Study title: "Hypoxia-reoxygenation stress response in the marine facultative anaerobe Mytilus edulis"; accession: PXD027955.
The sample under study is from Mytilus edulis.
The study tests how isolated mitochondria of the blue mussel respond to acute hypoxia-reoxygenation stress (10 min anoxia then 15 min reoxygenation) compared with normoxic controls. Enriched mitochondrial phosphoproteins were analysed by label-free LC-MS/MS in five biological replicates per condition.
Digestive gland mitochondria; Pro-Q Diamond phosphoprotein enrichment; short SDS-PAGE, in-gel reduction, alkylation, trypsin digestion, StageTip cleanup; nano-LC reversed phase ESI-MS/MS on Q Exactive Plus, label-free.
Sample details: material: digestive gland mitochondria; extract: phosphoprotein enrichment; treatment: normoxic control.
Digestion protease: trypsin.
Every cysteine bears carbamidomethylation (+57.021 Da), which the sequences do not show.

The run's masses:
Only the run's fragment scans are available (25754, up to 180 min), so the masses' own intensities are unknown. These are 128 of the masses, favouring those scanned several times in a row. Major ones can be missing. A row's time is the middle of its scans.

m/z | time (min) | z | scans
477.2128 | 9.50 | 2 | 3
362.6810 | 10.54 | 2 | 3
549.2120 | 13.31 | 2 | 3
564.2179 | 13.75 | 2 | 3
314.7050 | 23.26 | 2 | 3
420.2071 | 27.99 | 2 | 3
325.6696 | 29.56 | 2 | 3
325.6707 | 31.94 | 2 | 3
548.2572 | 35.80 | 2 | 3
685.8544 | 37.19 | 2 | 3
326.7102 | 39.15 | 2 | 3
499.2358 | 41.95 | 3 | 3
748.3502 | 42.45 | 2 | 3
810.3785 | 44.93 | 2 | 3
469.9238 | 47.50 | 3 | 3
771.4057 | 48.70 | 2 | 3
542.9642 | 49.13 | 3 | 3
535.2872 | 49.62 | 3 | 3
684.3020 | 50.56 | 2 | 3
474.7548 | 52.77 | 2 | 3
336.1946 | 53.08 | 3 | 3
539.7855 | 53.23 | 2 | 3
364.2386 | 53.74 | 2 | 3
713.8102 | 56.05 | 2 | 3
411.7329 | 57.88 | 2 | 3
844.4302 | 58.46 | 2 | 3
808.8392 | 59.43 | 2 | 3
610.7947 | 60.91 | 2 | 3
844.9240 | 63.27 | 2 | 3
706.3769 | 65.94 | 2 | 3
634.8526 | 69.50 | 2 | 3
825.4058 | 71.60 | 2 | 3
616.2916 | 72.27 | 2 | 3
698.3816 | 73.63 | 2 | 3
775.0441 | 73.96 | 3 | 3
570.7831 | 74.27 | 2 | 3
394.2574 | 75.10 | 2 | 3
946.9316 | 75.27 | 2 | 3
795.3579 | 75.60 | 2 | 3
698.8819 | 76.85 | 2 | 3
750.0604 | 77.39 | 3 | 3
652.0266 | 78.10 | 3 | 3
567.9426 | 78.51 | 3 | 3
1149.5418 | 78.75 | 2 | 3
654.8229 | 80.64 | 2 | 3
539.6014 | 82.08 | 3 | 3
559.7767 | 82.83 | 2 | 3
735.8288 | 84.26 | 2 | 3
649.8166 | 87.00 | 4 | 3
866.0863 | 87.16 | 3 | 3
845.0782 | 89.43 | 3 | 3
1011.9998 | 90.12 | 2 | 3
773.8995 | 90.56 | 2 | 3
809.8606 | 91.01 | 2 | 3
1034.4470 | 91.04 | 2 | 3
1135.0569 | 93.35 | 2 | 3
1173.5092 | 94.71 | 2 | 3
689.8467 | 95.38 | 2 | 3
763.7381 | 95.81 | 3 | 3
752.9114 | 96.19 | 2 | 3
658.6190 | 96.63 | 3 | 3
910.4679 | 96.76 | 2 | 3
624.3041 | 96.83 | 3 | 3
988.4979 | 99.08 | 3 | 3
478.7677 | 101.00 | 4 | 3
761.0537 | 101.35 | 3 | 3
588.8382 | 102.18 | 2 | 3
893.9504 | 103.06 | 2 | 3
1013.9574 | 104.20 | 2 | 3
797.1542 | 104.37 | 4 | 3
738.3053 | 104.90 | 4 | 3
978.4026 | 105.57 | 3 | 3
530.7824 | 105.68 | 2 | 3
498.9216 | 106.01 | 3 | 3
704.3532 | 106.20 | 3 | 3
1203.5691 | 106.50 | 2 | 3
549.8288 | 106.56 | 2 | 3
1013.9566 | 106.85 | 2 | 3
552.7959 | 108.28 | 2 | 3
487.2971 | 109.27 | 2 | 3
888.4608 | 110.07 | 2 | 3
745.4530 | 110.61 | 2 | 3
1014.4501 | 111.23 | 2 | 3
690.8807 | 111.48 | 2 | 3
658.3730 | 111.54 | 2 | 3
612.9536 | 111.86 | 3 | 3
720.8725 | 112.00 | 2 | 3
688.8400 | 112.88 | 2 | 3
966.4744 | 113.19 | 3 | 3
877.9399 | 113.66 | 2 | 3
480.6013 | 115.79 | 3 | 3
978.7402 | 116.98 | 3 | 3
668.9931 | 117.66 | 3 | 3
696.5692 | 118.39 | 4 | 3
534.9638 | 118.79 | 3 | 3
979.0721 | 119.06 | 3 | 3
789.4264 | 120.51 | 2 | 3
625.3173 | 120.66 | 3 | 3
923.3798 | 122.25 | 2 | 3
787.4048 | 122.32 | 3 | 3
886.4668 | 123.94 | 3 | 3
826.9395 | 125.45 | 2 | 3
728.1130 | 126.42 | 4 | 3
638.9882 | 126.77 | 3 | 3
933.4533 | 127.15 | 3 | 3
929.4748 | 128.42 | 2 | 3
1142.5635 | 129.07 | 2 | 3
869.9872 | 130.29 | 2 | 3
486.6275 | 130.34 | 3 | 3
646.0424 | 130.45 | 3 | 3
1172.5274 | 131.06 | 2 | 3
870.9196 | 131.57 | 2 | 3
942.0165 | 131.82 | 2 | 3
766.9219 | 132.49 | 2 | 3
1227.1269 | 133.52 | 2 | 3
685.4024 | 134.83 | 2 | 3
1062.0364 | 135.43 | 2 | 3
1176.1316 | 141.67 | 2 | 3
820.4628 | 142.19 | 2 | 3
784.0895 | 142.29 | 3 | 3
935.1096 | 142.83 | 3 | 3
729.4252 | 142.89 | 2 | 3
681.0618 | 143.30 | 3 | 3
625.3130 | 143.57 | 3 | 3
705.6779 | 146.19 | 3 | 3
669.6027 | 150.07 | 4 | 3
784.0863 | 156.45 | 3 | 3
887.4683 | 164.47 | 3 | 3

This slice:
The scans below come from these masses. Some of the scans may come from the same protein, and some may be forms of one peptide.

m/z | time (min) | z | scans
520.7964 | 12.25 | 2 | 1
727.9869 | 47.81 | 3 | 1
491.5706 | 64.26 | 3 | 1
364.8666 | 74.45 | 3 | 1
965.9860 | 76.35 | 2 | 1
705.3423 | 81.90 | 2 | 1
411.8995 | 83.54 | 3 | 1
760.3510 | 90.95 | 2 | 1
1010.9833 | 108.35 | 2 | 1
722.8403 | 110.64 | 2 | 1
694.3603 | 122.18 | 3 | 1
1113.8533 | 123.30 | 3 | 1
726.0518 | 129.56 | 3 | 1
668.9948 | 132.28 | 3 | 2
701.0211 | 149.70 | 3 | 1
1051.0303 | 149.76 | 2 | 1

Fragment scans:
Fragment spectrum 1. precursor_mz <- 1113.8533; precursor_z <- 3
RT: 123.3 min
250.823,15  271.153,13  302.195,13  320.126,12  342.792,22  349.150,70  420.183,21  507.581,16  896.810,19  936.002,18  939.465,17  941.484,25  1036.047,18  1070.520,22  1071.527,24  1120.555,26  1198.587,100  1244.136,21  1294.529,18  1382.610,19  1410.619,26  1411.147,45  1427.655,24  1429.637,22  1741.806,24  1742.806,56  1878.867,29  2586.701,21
Matched peaks: none
Peptide: unknown
Part of the spectrum fits: SNFAVGYSTGDFTLHTNVNDGAEFGASIYQR, charge 3, m/z 1113.51; its peaks: 349.150 [b3], 941.484 [y8], 1070.520 [y9], 1198.587 [y11], 1427.655 [y13], 1741.806 [y16], 1878.867 [y17]

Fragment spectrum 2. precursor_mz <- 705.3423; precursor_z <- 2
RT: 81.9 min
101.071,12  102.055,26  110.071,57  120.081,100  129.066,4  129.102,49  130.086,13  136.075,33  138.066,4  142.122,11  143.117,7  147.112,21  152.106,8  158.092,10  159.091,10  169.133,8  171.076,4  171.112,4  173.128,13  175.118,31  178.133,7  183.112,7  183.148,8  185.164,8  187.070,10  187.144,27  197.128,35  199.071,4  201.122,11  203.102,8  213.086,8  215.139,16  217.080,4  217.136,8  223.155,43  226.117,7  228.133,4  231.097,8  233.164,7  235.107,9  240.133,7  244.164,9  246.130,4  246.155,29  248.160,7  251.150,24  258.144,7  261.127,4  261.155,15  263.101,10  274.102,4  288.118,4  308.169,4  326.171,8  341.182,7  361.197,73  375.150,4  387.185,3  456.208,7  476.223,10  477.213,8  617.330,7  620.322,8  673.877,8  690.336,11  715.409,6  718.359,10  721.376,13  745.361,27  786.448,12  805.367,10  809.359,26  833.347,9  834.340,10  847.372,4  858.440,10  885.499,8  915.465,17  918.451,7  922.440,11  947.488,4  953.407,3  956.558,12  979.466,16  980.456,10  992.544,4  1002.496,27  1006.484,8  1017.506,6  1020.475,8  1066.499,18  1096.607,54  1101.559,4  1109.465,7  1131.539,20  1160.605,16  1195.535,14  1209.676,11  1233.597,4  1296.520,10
Matched peaks: 175.118 [y1], 361.197 [y2], 476.223 [y3], 809.359 [y6], 922.440 [y7], 979.466 [y8], 1066.499 [y9], 1195.535 [y10], 215.139 [b2], 158.092 [y1-17], 745.361 [y6-64], 858.440 [y7-64], 915.465 [y8-64], 1002.496 [y9-64], 1131.539 [y10-64], 197.128 [b2-18], 326.171 [b3-18], 187.144 [a2], 240.133 [int. SGL-18], 258.144 [int. SGL], 274.102 [int. ESG], 375.150 [int. TESG], 387.185 [int. ESGL], 102.055 [imm(E)], 159.091 [imm(W)]
Peptide: LTESGLSM(+15.99)VDWR - 0.99
Likely interfering peptide: HIGM(+15.99)AVAGLLADAR, charge 2, m/z 705.88; its peaks: 246.155 [y2], 251.150 [b2], 308.169 [b3], 715.409 [y7], 786.448 [y8], 1160.605 [y12]

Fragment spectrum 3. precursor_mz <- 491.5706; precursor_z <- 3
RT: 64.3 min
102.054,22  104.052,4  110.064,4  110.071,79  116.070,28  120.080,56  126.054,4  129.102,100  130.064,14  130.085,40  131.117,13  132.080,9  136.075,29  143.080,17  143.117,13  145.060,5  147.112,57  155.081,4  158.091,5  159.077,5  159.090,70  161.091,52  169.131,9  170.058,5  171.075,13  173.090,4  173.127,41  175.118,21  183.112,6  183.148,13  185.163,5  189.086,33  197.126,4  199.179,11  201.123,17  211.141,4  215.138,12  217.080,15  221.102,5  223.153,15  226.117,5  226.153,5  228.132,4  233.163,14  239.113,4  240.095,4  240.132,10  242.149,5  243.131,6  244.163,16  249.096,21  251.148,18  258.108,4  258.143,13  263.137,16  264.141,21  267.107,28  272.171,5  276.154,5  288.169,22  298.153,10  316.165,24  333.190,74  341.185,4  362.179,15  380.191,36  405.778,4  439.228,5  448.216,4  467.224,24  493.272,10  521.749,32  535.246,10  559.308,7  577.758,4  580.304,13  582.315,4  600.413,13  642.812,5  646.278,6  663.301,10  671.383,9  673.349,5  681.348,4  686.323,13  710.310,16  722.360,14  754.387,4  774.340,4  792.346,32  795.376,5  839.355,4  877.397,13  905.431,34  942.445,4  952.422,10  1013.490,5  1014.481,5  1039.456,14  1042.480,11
Matched peaks: none
Peptide: unassigned

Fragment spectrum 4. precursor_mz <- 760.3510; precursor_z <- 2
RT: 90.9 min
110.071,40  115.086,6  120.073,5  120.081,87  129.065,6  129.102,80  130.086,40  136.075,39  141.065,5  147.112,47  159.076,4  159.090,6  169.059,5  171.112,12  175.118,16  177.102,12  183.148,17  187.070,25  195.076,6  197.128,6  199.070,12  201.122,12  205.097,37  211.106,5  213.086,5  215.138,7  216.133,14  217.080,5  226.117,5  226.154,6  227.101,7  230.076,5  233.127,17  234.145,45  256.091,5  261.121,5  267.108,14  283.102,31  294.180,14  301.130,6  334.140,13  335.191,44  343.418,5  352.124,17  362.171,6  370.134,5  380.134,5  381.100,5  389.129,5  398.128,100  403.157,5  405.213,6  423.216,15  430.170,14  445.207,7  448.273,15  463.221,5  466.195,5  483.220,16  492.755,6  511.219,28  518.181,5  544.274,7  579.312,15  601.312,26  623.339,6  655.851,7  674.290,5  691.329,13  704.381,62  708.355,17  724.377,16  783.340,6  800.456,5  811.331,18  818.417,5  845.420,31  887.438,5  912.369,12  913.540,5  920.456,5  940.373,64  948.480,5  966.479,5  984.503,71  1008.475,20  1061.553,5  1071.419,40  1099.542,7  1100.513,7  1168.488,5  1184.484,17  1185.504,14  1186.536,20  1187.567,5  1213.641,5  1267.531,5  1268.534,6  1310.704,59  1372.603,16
Matched peaks: 147.112 [y1], 294.180 [y2], 423.216 [y3], 623.339 [y5], 724.377 [y6], 887.438 [y7], 984.503 [y8], 492.755 [y8^2], 1099.542 [y9], 1372.603 [y12], 205.097 [b2], 334.140 [b3], 129.102 [y1-18], 130.086 [y1-17], 405.213 [y3-18], 966.479 [y8-18], 403.157 [b4-18], 518.181 [b5-18], 177.102 [a2], 362.171 [int. PYT], 389.129 [int. GESD], 691.329 [int. PYTTVE], 120.081 [imm(F)], 136.075 [imm(Y)]
Peptide: FGESDPYTTVEFK - 0.99

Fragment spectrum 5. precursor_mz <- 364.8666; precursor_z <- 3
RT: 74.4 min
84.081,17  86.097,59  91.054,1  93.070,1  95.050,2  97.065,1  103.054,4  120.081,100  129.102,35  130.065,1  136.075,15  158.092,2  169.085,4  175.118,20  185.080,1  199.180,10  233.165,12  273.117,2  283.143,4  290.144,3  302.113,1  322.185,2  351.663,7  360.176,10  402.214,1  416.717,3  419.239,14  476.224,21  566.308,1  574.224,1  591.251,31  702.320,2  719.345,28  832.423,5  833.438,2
Matched peaks: 175.118 [y1], 290.144 [y2], 476.224 [y3], 591.251 [y4], 719.345 [y5], 360.176 [y5^2], 832.423 [y6], 416.717 [y6^2], 158.092 [y1-17], 273.117 [y2-17], 574.224 [y4-17], 702.320 [y5-17], 351.663 [y5-17^2], 233.165 [a2], 302.113 [int. DW], 84.081 [imm(K-17)], 86.097 [imm(L/I)], 120.081 [imm(F)]
Peptide: FIIKDWDR - 0.99

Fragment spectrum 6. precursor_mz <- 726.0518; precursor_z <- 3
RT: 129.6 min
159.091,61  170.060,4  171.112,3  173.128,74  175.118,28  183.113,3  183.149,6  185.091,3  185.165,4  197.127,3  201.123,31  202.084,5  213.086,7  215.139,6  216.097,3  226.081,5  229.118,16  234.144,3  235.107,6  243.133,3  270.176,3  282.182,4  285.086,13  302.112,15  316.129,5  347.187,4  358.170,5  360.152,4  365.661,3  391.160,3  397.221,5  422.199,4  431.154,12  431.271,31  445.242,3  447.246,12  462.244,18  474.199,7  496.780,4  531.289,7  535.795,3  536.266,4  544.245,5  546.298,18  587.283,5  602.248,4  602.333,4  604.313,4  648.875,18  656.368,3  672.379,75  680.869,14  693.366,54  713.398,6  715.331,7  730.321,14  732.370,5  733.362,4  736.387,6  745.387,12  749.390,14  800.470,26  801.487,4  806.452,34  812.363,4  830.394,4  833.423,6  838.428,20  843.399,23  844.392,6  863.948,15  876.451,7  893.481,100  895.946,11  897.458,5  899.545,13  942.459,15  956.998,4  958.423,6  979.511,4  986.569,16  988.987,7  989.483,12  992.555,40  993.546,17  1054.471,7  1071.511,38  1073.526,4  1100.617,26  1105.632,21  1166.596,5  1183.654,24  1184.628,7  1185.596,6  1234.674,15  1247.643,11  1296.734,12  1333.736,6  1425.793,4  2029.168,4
Matched peaks: 175.118 [y1], 431.271 [y3], 546.298 [y4], 693.366 [y5], 347.187 [y5^2], 806.452 [y6], 893.481 [y7], 447.246 [y7^2], 992.555 [y8], 496.780 [y8^2], 1105.632 [y9], 1234.674 [y10], 1333.736 [y11], 587.283 [b5], 715.331 [b6], 843.399 [b7], 942.459 [b8], 1071.511 [b9], 876.451 [y7-17], 1054.471 [b9-17], 1166.596 [b10-18], 183.149 [a2], 360.152 [int. PDF], 391.160 [int. FDQ], 474.199 [int. PDFN]
Peptide: LPDFNQQVELVSLFDQKR - 0.98

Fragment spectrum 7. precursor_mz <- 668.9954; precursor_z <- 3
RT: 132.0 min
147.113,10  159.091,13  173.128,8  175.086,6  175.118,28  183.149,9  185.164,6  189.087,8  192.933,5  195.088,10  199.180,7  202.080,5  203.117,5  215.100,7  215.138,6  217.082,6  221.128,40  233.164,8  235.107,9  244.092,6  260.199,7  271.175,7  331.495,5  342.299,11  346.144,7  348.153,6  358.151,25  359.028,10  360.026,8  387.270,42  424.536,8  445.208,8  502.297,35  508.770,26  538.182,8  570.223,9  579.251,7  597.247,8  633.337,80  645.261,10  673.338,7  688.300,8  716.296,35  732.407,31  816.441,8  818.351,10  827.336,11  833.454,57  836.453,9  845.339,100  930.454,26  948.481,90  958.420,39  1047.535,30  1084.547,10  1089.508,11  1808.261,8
Matched peaks: 175.118 [y1], 387.270 [y3], 502.297 [y4], 633.337 [y5], 732.407 [y6], 833.454 [y7], 948.481 [y8], 195.088 [b2], 358.151 [b3], 645.261 [b6], 716.296 [b7], 845.339 [b8], 958.420 [b9], 271.175 [y2-17], 570.223 [b5-18], 827.336 [b8-18], 688.300 [a7], 189.087 [int. DT-28], 215.100 [int. VD], 217.082 [int. DT], 346.144 [int. VMD], 445.208 [int. VMDV]
Peptide: GHYTEGAELVDTVMDVIR - 0.99

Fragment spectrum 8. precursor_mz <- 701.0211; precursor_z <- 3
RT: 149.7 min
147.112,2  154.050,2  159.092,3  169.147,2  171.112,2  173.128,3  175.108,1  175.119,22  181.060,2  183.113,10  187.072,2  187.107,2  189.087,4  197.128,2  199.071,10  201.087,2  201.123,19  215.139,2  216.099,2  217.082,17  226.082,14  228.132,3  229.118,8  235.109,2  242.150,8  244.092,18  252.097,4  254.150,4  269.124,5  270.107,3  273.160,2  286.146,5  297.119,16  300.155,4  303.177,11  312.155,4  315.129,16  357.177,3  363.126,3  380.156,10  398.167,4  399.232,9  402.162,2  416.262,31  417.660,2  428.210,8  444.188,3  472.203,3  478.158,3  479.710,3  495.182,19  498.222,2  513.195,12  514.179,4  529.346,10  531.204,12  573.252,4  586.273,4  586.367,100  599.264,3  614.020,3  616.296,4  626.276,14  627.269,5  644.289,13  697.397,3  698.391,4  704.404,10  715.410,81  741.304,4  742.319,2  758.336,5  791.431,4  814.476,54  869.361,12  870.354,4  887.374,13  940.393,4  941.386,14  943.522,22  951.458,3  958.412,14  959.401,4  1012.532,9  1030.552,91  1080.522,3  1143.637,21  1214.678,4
Matched peaks: 175.119 [y1], 303.177 [y2], 416.262 [y3], 529.346 [y4], 586.367 [y5], 715.410 [y6], 814.476 [y7], 943.522 [y8], 1030.552 [y9], 1143.637 [y10], 1214.678 [y11], 244.092 [b2], 315.129 [b3], 531.204 [b5], 644.289 [b6], 758.336 [b7], 887.374 [b8], 958.412 [b9], 399.232 [y3-17], 697.397 [y6-18], 226.082 [b2-18], 297.119 [b3-18], 398.167 [b4-18], 513.195 [b5-18], 514.179 [b5-17], 626.276 [b6-18], 741.304 [b7-17], 869.361 [b8-18], 870.354 [b8-17], 940.393 [b9-18], 941.386 [b9-17], 216.099 [a2], 616.296 [a6], 171.112 [int. GI], 173.128 [int. IS-28], 183.113 [int. IS-18], 187.072 [int. EG], 189.087 [int. TD-28], 199.071 [int. TD-18], 201.087 [int. EA], 201.123 [int. IS], 217.082 [int. TD], 228.132 [int. IN], 229.118 [int. DI], 242.150 [int. LQ], 300.155 [int. EGI], 357.177 [int. INE], 402.162 [int. NATD], 472.203 [int. DINE]
Peptide: ENATDINEAISEVEGILQR - 0.99

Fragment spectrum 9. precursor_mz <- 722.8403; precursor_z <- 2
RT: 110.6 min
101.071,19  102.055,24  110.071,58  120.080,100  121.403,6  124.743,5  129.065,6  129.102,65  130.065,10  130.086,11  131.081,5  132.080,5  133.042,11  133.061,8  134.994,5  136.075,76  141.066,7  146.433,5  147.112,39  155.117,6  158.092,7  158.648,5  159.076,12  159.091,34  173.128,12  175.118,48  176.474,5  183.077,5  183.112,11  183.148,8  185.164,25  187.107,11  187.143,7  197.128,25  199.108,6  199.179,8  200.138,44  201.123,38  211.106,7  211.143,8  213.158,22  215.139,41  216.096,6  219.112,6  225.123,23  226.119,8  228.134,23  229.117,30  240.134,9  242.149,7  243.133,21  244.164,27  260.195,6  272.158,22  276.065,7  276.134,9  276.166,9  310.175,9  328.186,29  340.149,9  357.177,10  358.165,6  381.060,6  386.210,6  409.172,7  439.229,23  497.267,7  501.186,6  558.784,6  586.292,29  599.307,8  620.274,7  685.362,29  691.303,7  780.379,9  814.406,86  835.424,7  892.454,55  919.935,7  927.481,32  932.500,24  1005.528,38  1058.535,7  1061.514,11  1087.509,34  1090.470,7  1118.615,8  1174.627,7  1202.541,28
Matched peaks: 175.118 [y1], 276.166 [y2], 439.229 [y3], 586.292 [y4], 685.362 [y5], 814.406 [y6], 927.481 [y7], 1087.509 [y8], 1202.541 [y9], 243.133 [b2], 358.165 [b3], 158.092 [y1-17], 225.123 [b2-18], 340.149 [b3-18], 102.055 [a1], 215.139 [a2], 120.080 [imm(F)], 133.042 [imm(C(cam))], 136.075 [imm(Y)]
Peptide: ELDCIEVFYTR - 0.99

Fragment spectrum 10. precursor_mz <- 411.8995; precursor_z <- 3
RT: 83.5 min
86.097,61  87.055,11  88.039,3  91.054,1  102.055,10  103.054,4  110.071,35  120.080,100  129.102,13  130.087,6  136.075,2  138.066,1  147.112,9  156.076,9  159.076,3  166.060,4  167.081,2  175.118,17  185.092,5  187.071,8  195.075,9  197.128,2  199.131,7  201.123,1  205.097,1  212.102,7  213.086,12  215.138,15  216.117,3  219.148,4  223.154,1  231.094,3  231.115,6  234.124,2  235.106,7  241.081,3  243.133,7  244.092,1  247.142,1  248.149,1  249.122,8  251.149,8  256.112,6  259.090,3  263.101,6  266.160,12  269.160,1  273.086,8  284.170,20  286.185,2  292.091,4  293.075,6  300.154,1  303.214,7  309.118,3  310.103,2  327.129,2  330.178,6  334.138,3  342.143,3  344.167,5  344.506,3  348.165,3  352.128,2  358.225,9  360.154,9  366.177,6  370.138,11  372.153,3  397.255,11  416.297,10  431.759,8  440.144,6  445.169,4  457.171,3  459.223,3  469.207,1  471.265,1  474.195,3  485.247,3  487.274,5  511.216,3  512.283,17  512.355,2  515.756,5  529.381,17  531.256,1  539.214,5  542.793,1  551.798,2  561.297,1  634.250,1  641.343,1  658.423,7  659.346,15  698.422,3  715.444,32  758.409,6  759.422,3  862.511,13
Matched peaks: 175.118 [y1], 303.214 [y2], 416.297 [y3], 529.381 [y4], 658.423 [y5], 715.444 [y6], 358.225 [y6^2], 862.511 [y7], 431.759 [y7^2], 243.133 [b2], 286.185 [y2-17], 512.355 [y4-17], 698.422 [y6-17], 487.274 [y8-18^2], 551.798 [y9-18^2], 215.138 [a2], 159.076 [int. GE-28], 187.071 [int. GE], 205.097 [int. FG], 241.081 [int. EE-18], 259.090 [int. EE], 300.154 [int. GEL], 334.138 [int. EFG], 86.097 [imm(L/I)], 102.055 [imm(E)], 120.080 [imm(F)]
Peptide: LEEFGELLKR - 0.99
Likely interfering peptide: NPDFVFDIHK, charge 3, m/z 411.21; its peaks: 147.112 [y1], 212.102 [b2], 284.170 [y2], 327.129 [b3], 397.255 [y3], 474.195 [b4], 512.283 [y4], 659.346 [y5]

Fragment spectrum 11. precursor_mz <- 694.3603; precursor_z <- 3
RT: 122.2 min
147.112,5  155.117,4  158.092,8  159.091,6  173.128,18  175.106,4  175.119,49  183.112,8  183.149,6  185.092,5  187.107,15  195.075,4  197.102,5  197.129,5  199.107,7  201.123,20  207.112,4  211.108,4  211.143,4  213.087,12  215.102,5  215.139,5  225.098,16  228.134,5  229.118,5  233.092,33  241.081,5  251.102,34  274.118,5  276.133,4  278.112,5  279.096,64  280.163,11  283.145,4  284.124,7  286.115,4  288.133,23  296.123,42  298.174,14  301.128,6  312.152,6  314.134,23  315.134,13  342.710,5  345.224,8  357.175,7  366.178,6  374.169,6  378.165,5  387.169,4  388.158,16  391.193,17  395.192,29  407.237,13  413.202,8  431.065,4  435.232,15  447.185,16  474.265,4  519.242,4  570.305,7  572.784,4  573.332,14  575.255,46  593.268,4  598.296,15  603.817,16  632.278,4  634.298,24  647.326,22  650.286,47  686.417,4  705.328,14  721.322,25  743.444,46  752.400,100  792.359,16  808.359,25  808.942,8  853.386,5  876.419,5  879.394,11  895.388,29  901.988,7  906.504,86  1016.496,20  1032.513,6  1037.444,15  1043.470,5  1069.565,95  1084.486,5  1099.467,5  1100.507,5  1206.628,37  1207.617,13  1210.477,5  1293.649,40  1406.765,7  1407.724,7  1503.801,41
Matched peaks: 175.119 [y1], 345.224 [y3], 474.265 [y4], 573.332 [y5], 686.417 [y6], 743.444 [y7], 906.504 [y8], 1069.565 [y9], 1206.628 [y10], 603.817 [y10^2], 1293.649 [y11], 647.326 [y11^2], 1503.801 [y13], 752.400 [y13^2], 808.942 [y14^2], 901.988 [y16^2], 279.096 [b2], 378.165 [b3], 158.092 [y1-17], 447.185 [b4-18], 251.102 [a2], 173.128 [int. SI-28], 183.112 [int. SI-18], 183.149 [int. IP-28], 187.107 [int. VS], 197.102 [int. SH-28], 201.123 [int. SI], 211.108 [int. VE-18], 211.143 [int. IP], 215.102 [int. DV], 225.098 [int. SH], 229.118 [int. VE], 280.163 [int. SIP-18], 298.174 [int. SIP], 301.128 [int. HY], 388.158 [int. SHY], 435.232 [int. PLSH], 598.296 [int. PLSHY]
Peptide: YDVSIPLSHYYGLVEAVR - 0.99

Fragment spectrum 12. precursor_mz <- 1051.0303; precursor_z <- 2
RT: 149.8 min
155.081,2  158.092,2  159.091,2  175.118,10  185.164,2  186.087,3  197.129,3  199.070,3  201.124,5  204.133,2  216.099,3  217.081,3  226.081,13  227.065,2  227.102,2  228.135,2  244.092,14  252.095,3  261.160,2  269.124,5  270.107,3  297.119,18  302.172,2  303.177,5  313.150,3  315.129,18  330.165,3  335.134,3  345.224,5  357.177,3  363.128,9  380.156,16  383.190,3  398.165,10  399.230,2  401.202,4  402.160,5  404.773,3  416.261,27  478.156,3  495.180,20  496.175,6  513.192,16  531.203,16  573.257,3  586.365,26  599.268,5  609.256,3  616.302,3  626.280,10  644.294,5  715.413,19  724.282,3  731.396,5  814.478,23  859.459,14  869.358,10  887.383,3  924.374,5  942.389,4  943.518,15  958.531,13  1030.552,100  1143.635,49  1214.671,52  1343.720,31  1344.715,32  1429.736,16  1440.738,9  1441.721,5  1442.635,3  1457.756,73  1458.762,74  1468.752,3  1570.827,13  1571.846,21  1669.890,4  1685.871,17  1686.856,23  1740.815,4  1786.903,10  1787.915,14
The same neutral mass as scan 8, in a different charge state and at about the same time. Recurring here: scan 8's y3, y5, y6, y7, y8, y9, y10 and y11.
Matched peaks: 175.118 [y1], 303.177 [y2], 416.261 [y3], 586.365 [y5], 715.413 [y6], 814.478 [y7], 943.518 [y8], 1030.552 [y9], 1143.635 [y10], 1214.671 [y11], 1343.720 [y12], 1457.756 [y13], 1685.871 [y15], 1786.903 [y16], 244.092 [b2], 315.129 [b3], 531.203 [b5], 158.092 [y1-17], 1440.738 [y13-17], 226.081 [b2-18], 227.065 [b2-17], 297.119 [b3-18], 398.165 [b4-18], 513.192 [b5-18], 626.280 [b6-18], 869.358 [b8-18], 216.099 [a2], 186.087 [int. NA], 199.070 [int. TD-18], 201.124 [int. IS], 217.081 [int. TD], 228.135 [int. IN], 330.165 [int. TDI], 357.177 [int. INE], 401.202 [int. ATDI], 402.160 [int. NATD], 1344.715 [y12 isotope], 1458.762 [y13 isotope], 1787.915 [y16 isotope]
Peptide: ENATDINEAISEVEGILQR - 0.90

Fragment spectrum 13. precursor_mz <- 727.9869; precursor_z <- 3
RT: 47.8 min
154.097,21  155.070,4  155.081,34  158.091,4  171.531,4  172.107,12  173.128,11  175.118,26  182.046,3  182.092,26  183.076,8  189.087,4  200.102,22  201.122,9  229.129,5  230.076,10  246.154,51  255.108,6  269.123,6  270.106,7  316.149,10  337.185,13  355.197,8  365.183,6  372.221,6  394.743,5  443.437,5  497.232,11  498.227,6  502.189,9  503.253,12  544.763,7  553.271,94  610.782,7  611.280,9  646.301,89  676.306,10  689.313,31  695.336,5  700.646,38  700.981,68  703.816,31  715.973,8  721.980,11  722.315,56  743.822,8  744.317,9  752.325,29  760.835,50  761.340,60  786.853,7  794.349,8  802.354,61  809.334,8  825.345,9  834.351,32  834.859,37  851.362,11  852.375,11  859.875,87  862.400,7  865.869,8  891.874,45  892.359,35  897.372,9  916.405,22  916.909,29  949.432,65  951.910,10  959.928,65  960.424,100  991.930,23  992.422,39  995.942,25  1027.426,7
Matched peaks: 175.118 [y1], 246.154 [y2], 503.253 [y4], 689.313 [y6], 852.375 [y7], 949.432 [y8], 553.271 [y9^2], 610.782 [y10^2], 646.301 [y11^2], 703.816 [y12^2], 760.835 [y13^2], 834.351 [y14^2], 891.874 [y15^2], 991.930 [y17^2], 200.102 [b2], 158.091 [y1-17], 229.129 [y2-17], 544.763 [y9-17^2], 752.325 [y13-17^2], 802.354 [y14-64^2], 825.345 [y14-18^2], 959.928 [y17-64^2], 182.092 [b2-18], 183.076 [b2-17], 269.123 [b3-18], 270.106 [b3-17], 497.232 [b5-18], 172.107 [a2], 721.980 [p-18^3], 722.315 [p-17^3], 173.128 [int. SL-28], 201.122 [int. SL], 230.076 [int. ND], 316.149 [int. SLD], 611.280 [y10^2 isotope], 761.340 [y13^2 isotope], 834.859 [y14^2 isotope], 960.424 [y17-64^2 isotope], 992.422 [y17^2 isotope]
Peptide: QASLDM(+15.99)NDADRPYGEQEAR - 0.99

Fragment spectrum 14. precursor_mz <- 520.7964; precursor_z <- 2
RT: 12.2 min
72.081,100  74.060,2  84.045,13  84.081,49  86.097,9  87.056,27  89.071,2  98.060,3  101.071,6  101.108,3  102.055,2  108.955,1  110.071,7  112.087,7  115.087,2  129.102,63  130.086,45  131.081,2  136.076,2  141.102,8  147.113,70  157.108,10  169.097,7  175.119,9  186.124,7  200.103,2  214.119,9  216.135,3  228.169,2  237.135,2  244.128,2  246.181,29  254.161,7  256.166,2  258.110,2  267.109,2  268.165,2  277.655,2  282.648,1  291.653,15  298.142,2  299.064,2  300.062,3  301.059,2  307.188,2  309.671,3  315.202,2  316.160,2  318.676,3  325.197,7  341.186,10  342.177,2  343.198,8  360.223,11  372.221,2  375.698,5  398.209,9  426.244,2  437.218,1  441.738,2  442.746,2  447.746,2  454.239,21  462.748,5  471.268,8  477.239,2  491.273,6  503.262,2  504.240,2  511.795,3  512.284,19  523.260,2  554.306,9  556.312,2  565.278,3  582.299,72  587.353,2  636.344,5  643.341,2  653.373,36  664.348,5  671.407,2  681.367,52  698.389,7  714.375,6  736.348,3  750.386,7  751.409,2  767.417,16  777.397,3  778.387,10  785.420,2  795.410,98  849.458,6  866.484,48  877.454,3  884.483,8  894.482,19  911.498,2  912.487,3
Matched peaks: 147.113 [y1], 246.181 [y2], 912.487 [y8], 186.124 [b2], 795.410 [b7], 398.209 [b7^2], 894.482 [b8], 447.746 [b8^2], 129.102 [y1-18], 130.086 [y1-17], 228.169 [y2-18], 169.097 [b2-17], 777.397 [b7-18], 778.387 [b7-17], 877.454 [b8-17], 101.108 [a1], 767.417 [a7], 866.484 [a8], 511.795 [p-18^2], 512.284 [p-17^2], 72.081 [imm(V)], 74.060 [imm(T)], 84.045 [imm(E-18)], 84.081 [imm(K-17)], 87.056 [imm(N)], 102.055 [imm(E)], 110.071 [imm(H)]
Peptide: KGHNEKTVK - 0.30

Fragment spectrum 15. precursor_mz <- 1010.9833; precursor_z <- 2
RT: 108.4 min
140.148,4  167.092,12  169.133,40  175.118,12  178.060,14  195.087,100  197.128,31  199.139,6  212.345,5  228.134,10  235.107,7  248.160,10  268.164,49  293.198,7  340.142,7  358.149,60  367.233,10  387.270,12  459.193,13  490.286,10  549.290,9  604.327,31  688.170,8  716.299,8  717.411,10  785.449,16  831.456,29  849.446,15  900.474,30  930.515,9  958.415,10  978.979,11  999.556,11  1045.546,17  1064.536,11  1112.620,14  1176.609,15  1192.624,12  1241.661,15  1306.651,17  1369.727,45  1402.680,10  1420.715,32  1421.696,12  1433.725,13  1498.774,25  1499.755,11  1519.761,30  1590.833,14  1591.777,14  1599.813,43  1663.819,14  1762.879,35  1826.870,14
Compared with scan 7, the neutral mass is about 15.99 Da heavier. Recurring here: that scan's b2, b3, b7, b9, y1 and y3. Moved by the same mass: that scan's y7 to 849.446.
Matched peaks: 175.118 [y1], 387.270 [y3], 849.446 [y7], 1176.609 [y10], 1433.725 [y13], 1663.819 [y15], 1826.870 [y16], 195.087 [b2], 358.149 [b3], 459.193 [b4], 716.299 [b7], 958.415 [b9], 785.449 [y7-64], 900.474 [y8-64], 1045.546 [y9-18], 1112.620 [y10-64], 1241.661 [y11-64], 1369.727 [y13-64], 1498.774 [y14-64], 1599.813 [y15-64], 1762.879 [y16-64], 340.142 [b3-18], 167.092 [a2], 978.979 [p-64^2]
Peptide: GHYTEGAELVDTVM(+15.99)DVIR - 0.99
Likely interfering peptide: YAPVAVNNFDVNINLETK, charge 2, m/z 1011.02; its peaks: 235.107 [b2], 248.160 [y2], 490.286 [y4], 604.327 [y5], 717.411 [y6], 831.456 [y7], 930.515 [y8], 1306.651 [y11], 1519.761 [y13]

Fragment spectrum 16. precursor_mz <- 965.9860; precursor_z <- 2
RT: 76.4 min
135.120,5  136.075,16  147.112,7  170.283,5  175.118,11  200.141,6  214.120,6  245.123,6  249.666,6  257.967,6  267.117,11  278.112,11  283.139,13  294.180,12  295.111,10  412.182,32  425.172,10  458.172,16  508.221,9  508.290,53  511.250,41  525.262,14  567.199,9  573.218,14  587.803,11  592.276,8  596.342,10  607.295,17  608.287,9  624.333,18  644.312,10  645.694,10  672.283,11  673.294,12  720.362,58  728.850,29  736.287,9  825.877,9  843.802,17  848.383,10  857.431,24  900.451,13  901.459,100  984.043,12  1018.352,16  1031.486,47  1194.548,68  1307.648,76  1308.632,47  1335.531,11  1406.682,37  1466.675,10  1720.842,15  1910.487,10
Matched peaks: 175.118 [y1], 508.290 [y4], 720.362 [y6], 857.431 [y7], 1031.486 [y9], 1194.548 [y10], 1307.648 [y11], 1406.682 [y12], 1720.842 [y15], 525.262 [b5], 624.333 [b6], 1308.632 [b12], 900.451 [y16-18^2], 596.342 [a6], 283.139 [int. PAN], 412.182 [int. PANE], 511.250 [int. PANEV], 136.075 [imm(Y)]
Peptide: IPANEVLYSSHPDYIGR - 0.99

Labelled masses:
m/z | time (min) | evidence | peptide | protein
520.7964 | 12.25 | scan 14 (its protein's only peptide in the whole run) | KGHNEKTVK (only a guess) | Integrase catalytic domain-containing protein (A0A8S3RMY8), if the peptide is right (rests on one peptide)
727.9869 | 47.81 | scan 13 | QASLDM(+15.99)NDADRPYGEQEAR | UBE2Q (A0A8S3SRH1)
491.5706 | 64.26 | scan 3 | not assigned | -
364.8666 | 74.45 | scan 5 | FIIKDWDR | MYOF (A0A8S3QE80)
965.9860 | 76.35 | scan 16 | IPANEVLYSSHPDYIGR | MYOF (A0A8S3QE80)
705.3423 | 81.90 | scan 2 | LTESGLSM(+15.99)VDWR | COX15 (A0A8S3UUY7)
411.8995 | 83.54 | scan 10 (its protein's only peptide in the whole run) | LEEFGELLKR | UspA domain-containing protein (A0A8S3QWC3) (rests on one peptide)
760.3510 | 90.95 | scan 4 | FGESDPYTTVEFK | MYOF (A0A8S3QE80)
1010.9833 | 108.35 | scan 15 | GHYTEGAELVDTVM(+15.99)DVIR | Tubulin beta chain (A0A8S3SMY1)
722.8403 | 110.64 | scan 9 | ELDCIEVFYTR | Protein ABHD13 (A0A8S3U7F4)
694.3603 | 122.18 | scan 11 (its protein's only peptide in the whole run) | YDVSIPLSHYYGLVEAVR | D-2-hydroxyglutarate dehydrogenase, mitochondrial (A0A8S3V789) (rests on one peptide)
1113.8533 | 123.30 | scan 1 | not assigned | -
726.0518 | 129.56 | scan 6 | LPDFNQQVELVSLFDQKR | MYOF (A0A8S3QE80)
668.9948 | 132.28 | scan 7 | GHYTEGAELVDTVMDVIR | Tubulin beta chain (A0A8S3SMY1)
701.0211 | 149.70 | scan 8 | ENATDINEAISEVEGILQR | MYOF (A0A8S3QE80)
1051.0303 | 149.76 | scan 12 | ENATDINEAISEVEGILQR | MYOF (A0A8S3QE80)

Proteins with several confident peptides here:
- Scans 4, 5, 6, 8, 12 and 16: 5 peptides of MYOF (MEDL_10205, A0A8S3QE80). These scans cover residues 20-32, 418-425, 707-725, 756-772 and 1891-1908 of its 2019 residues.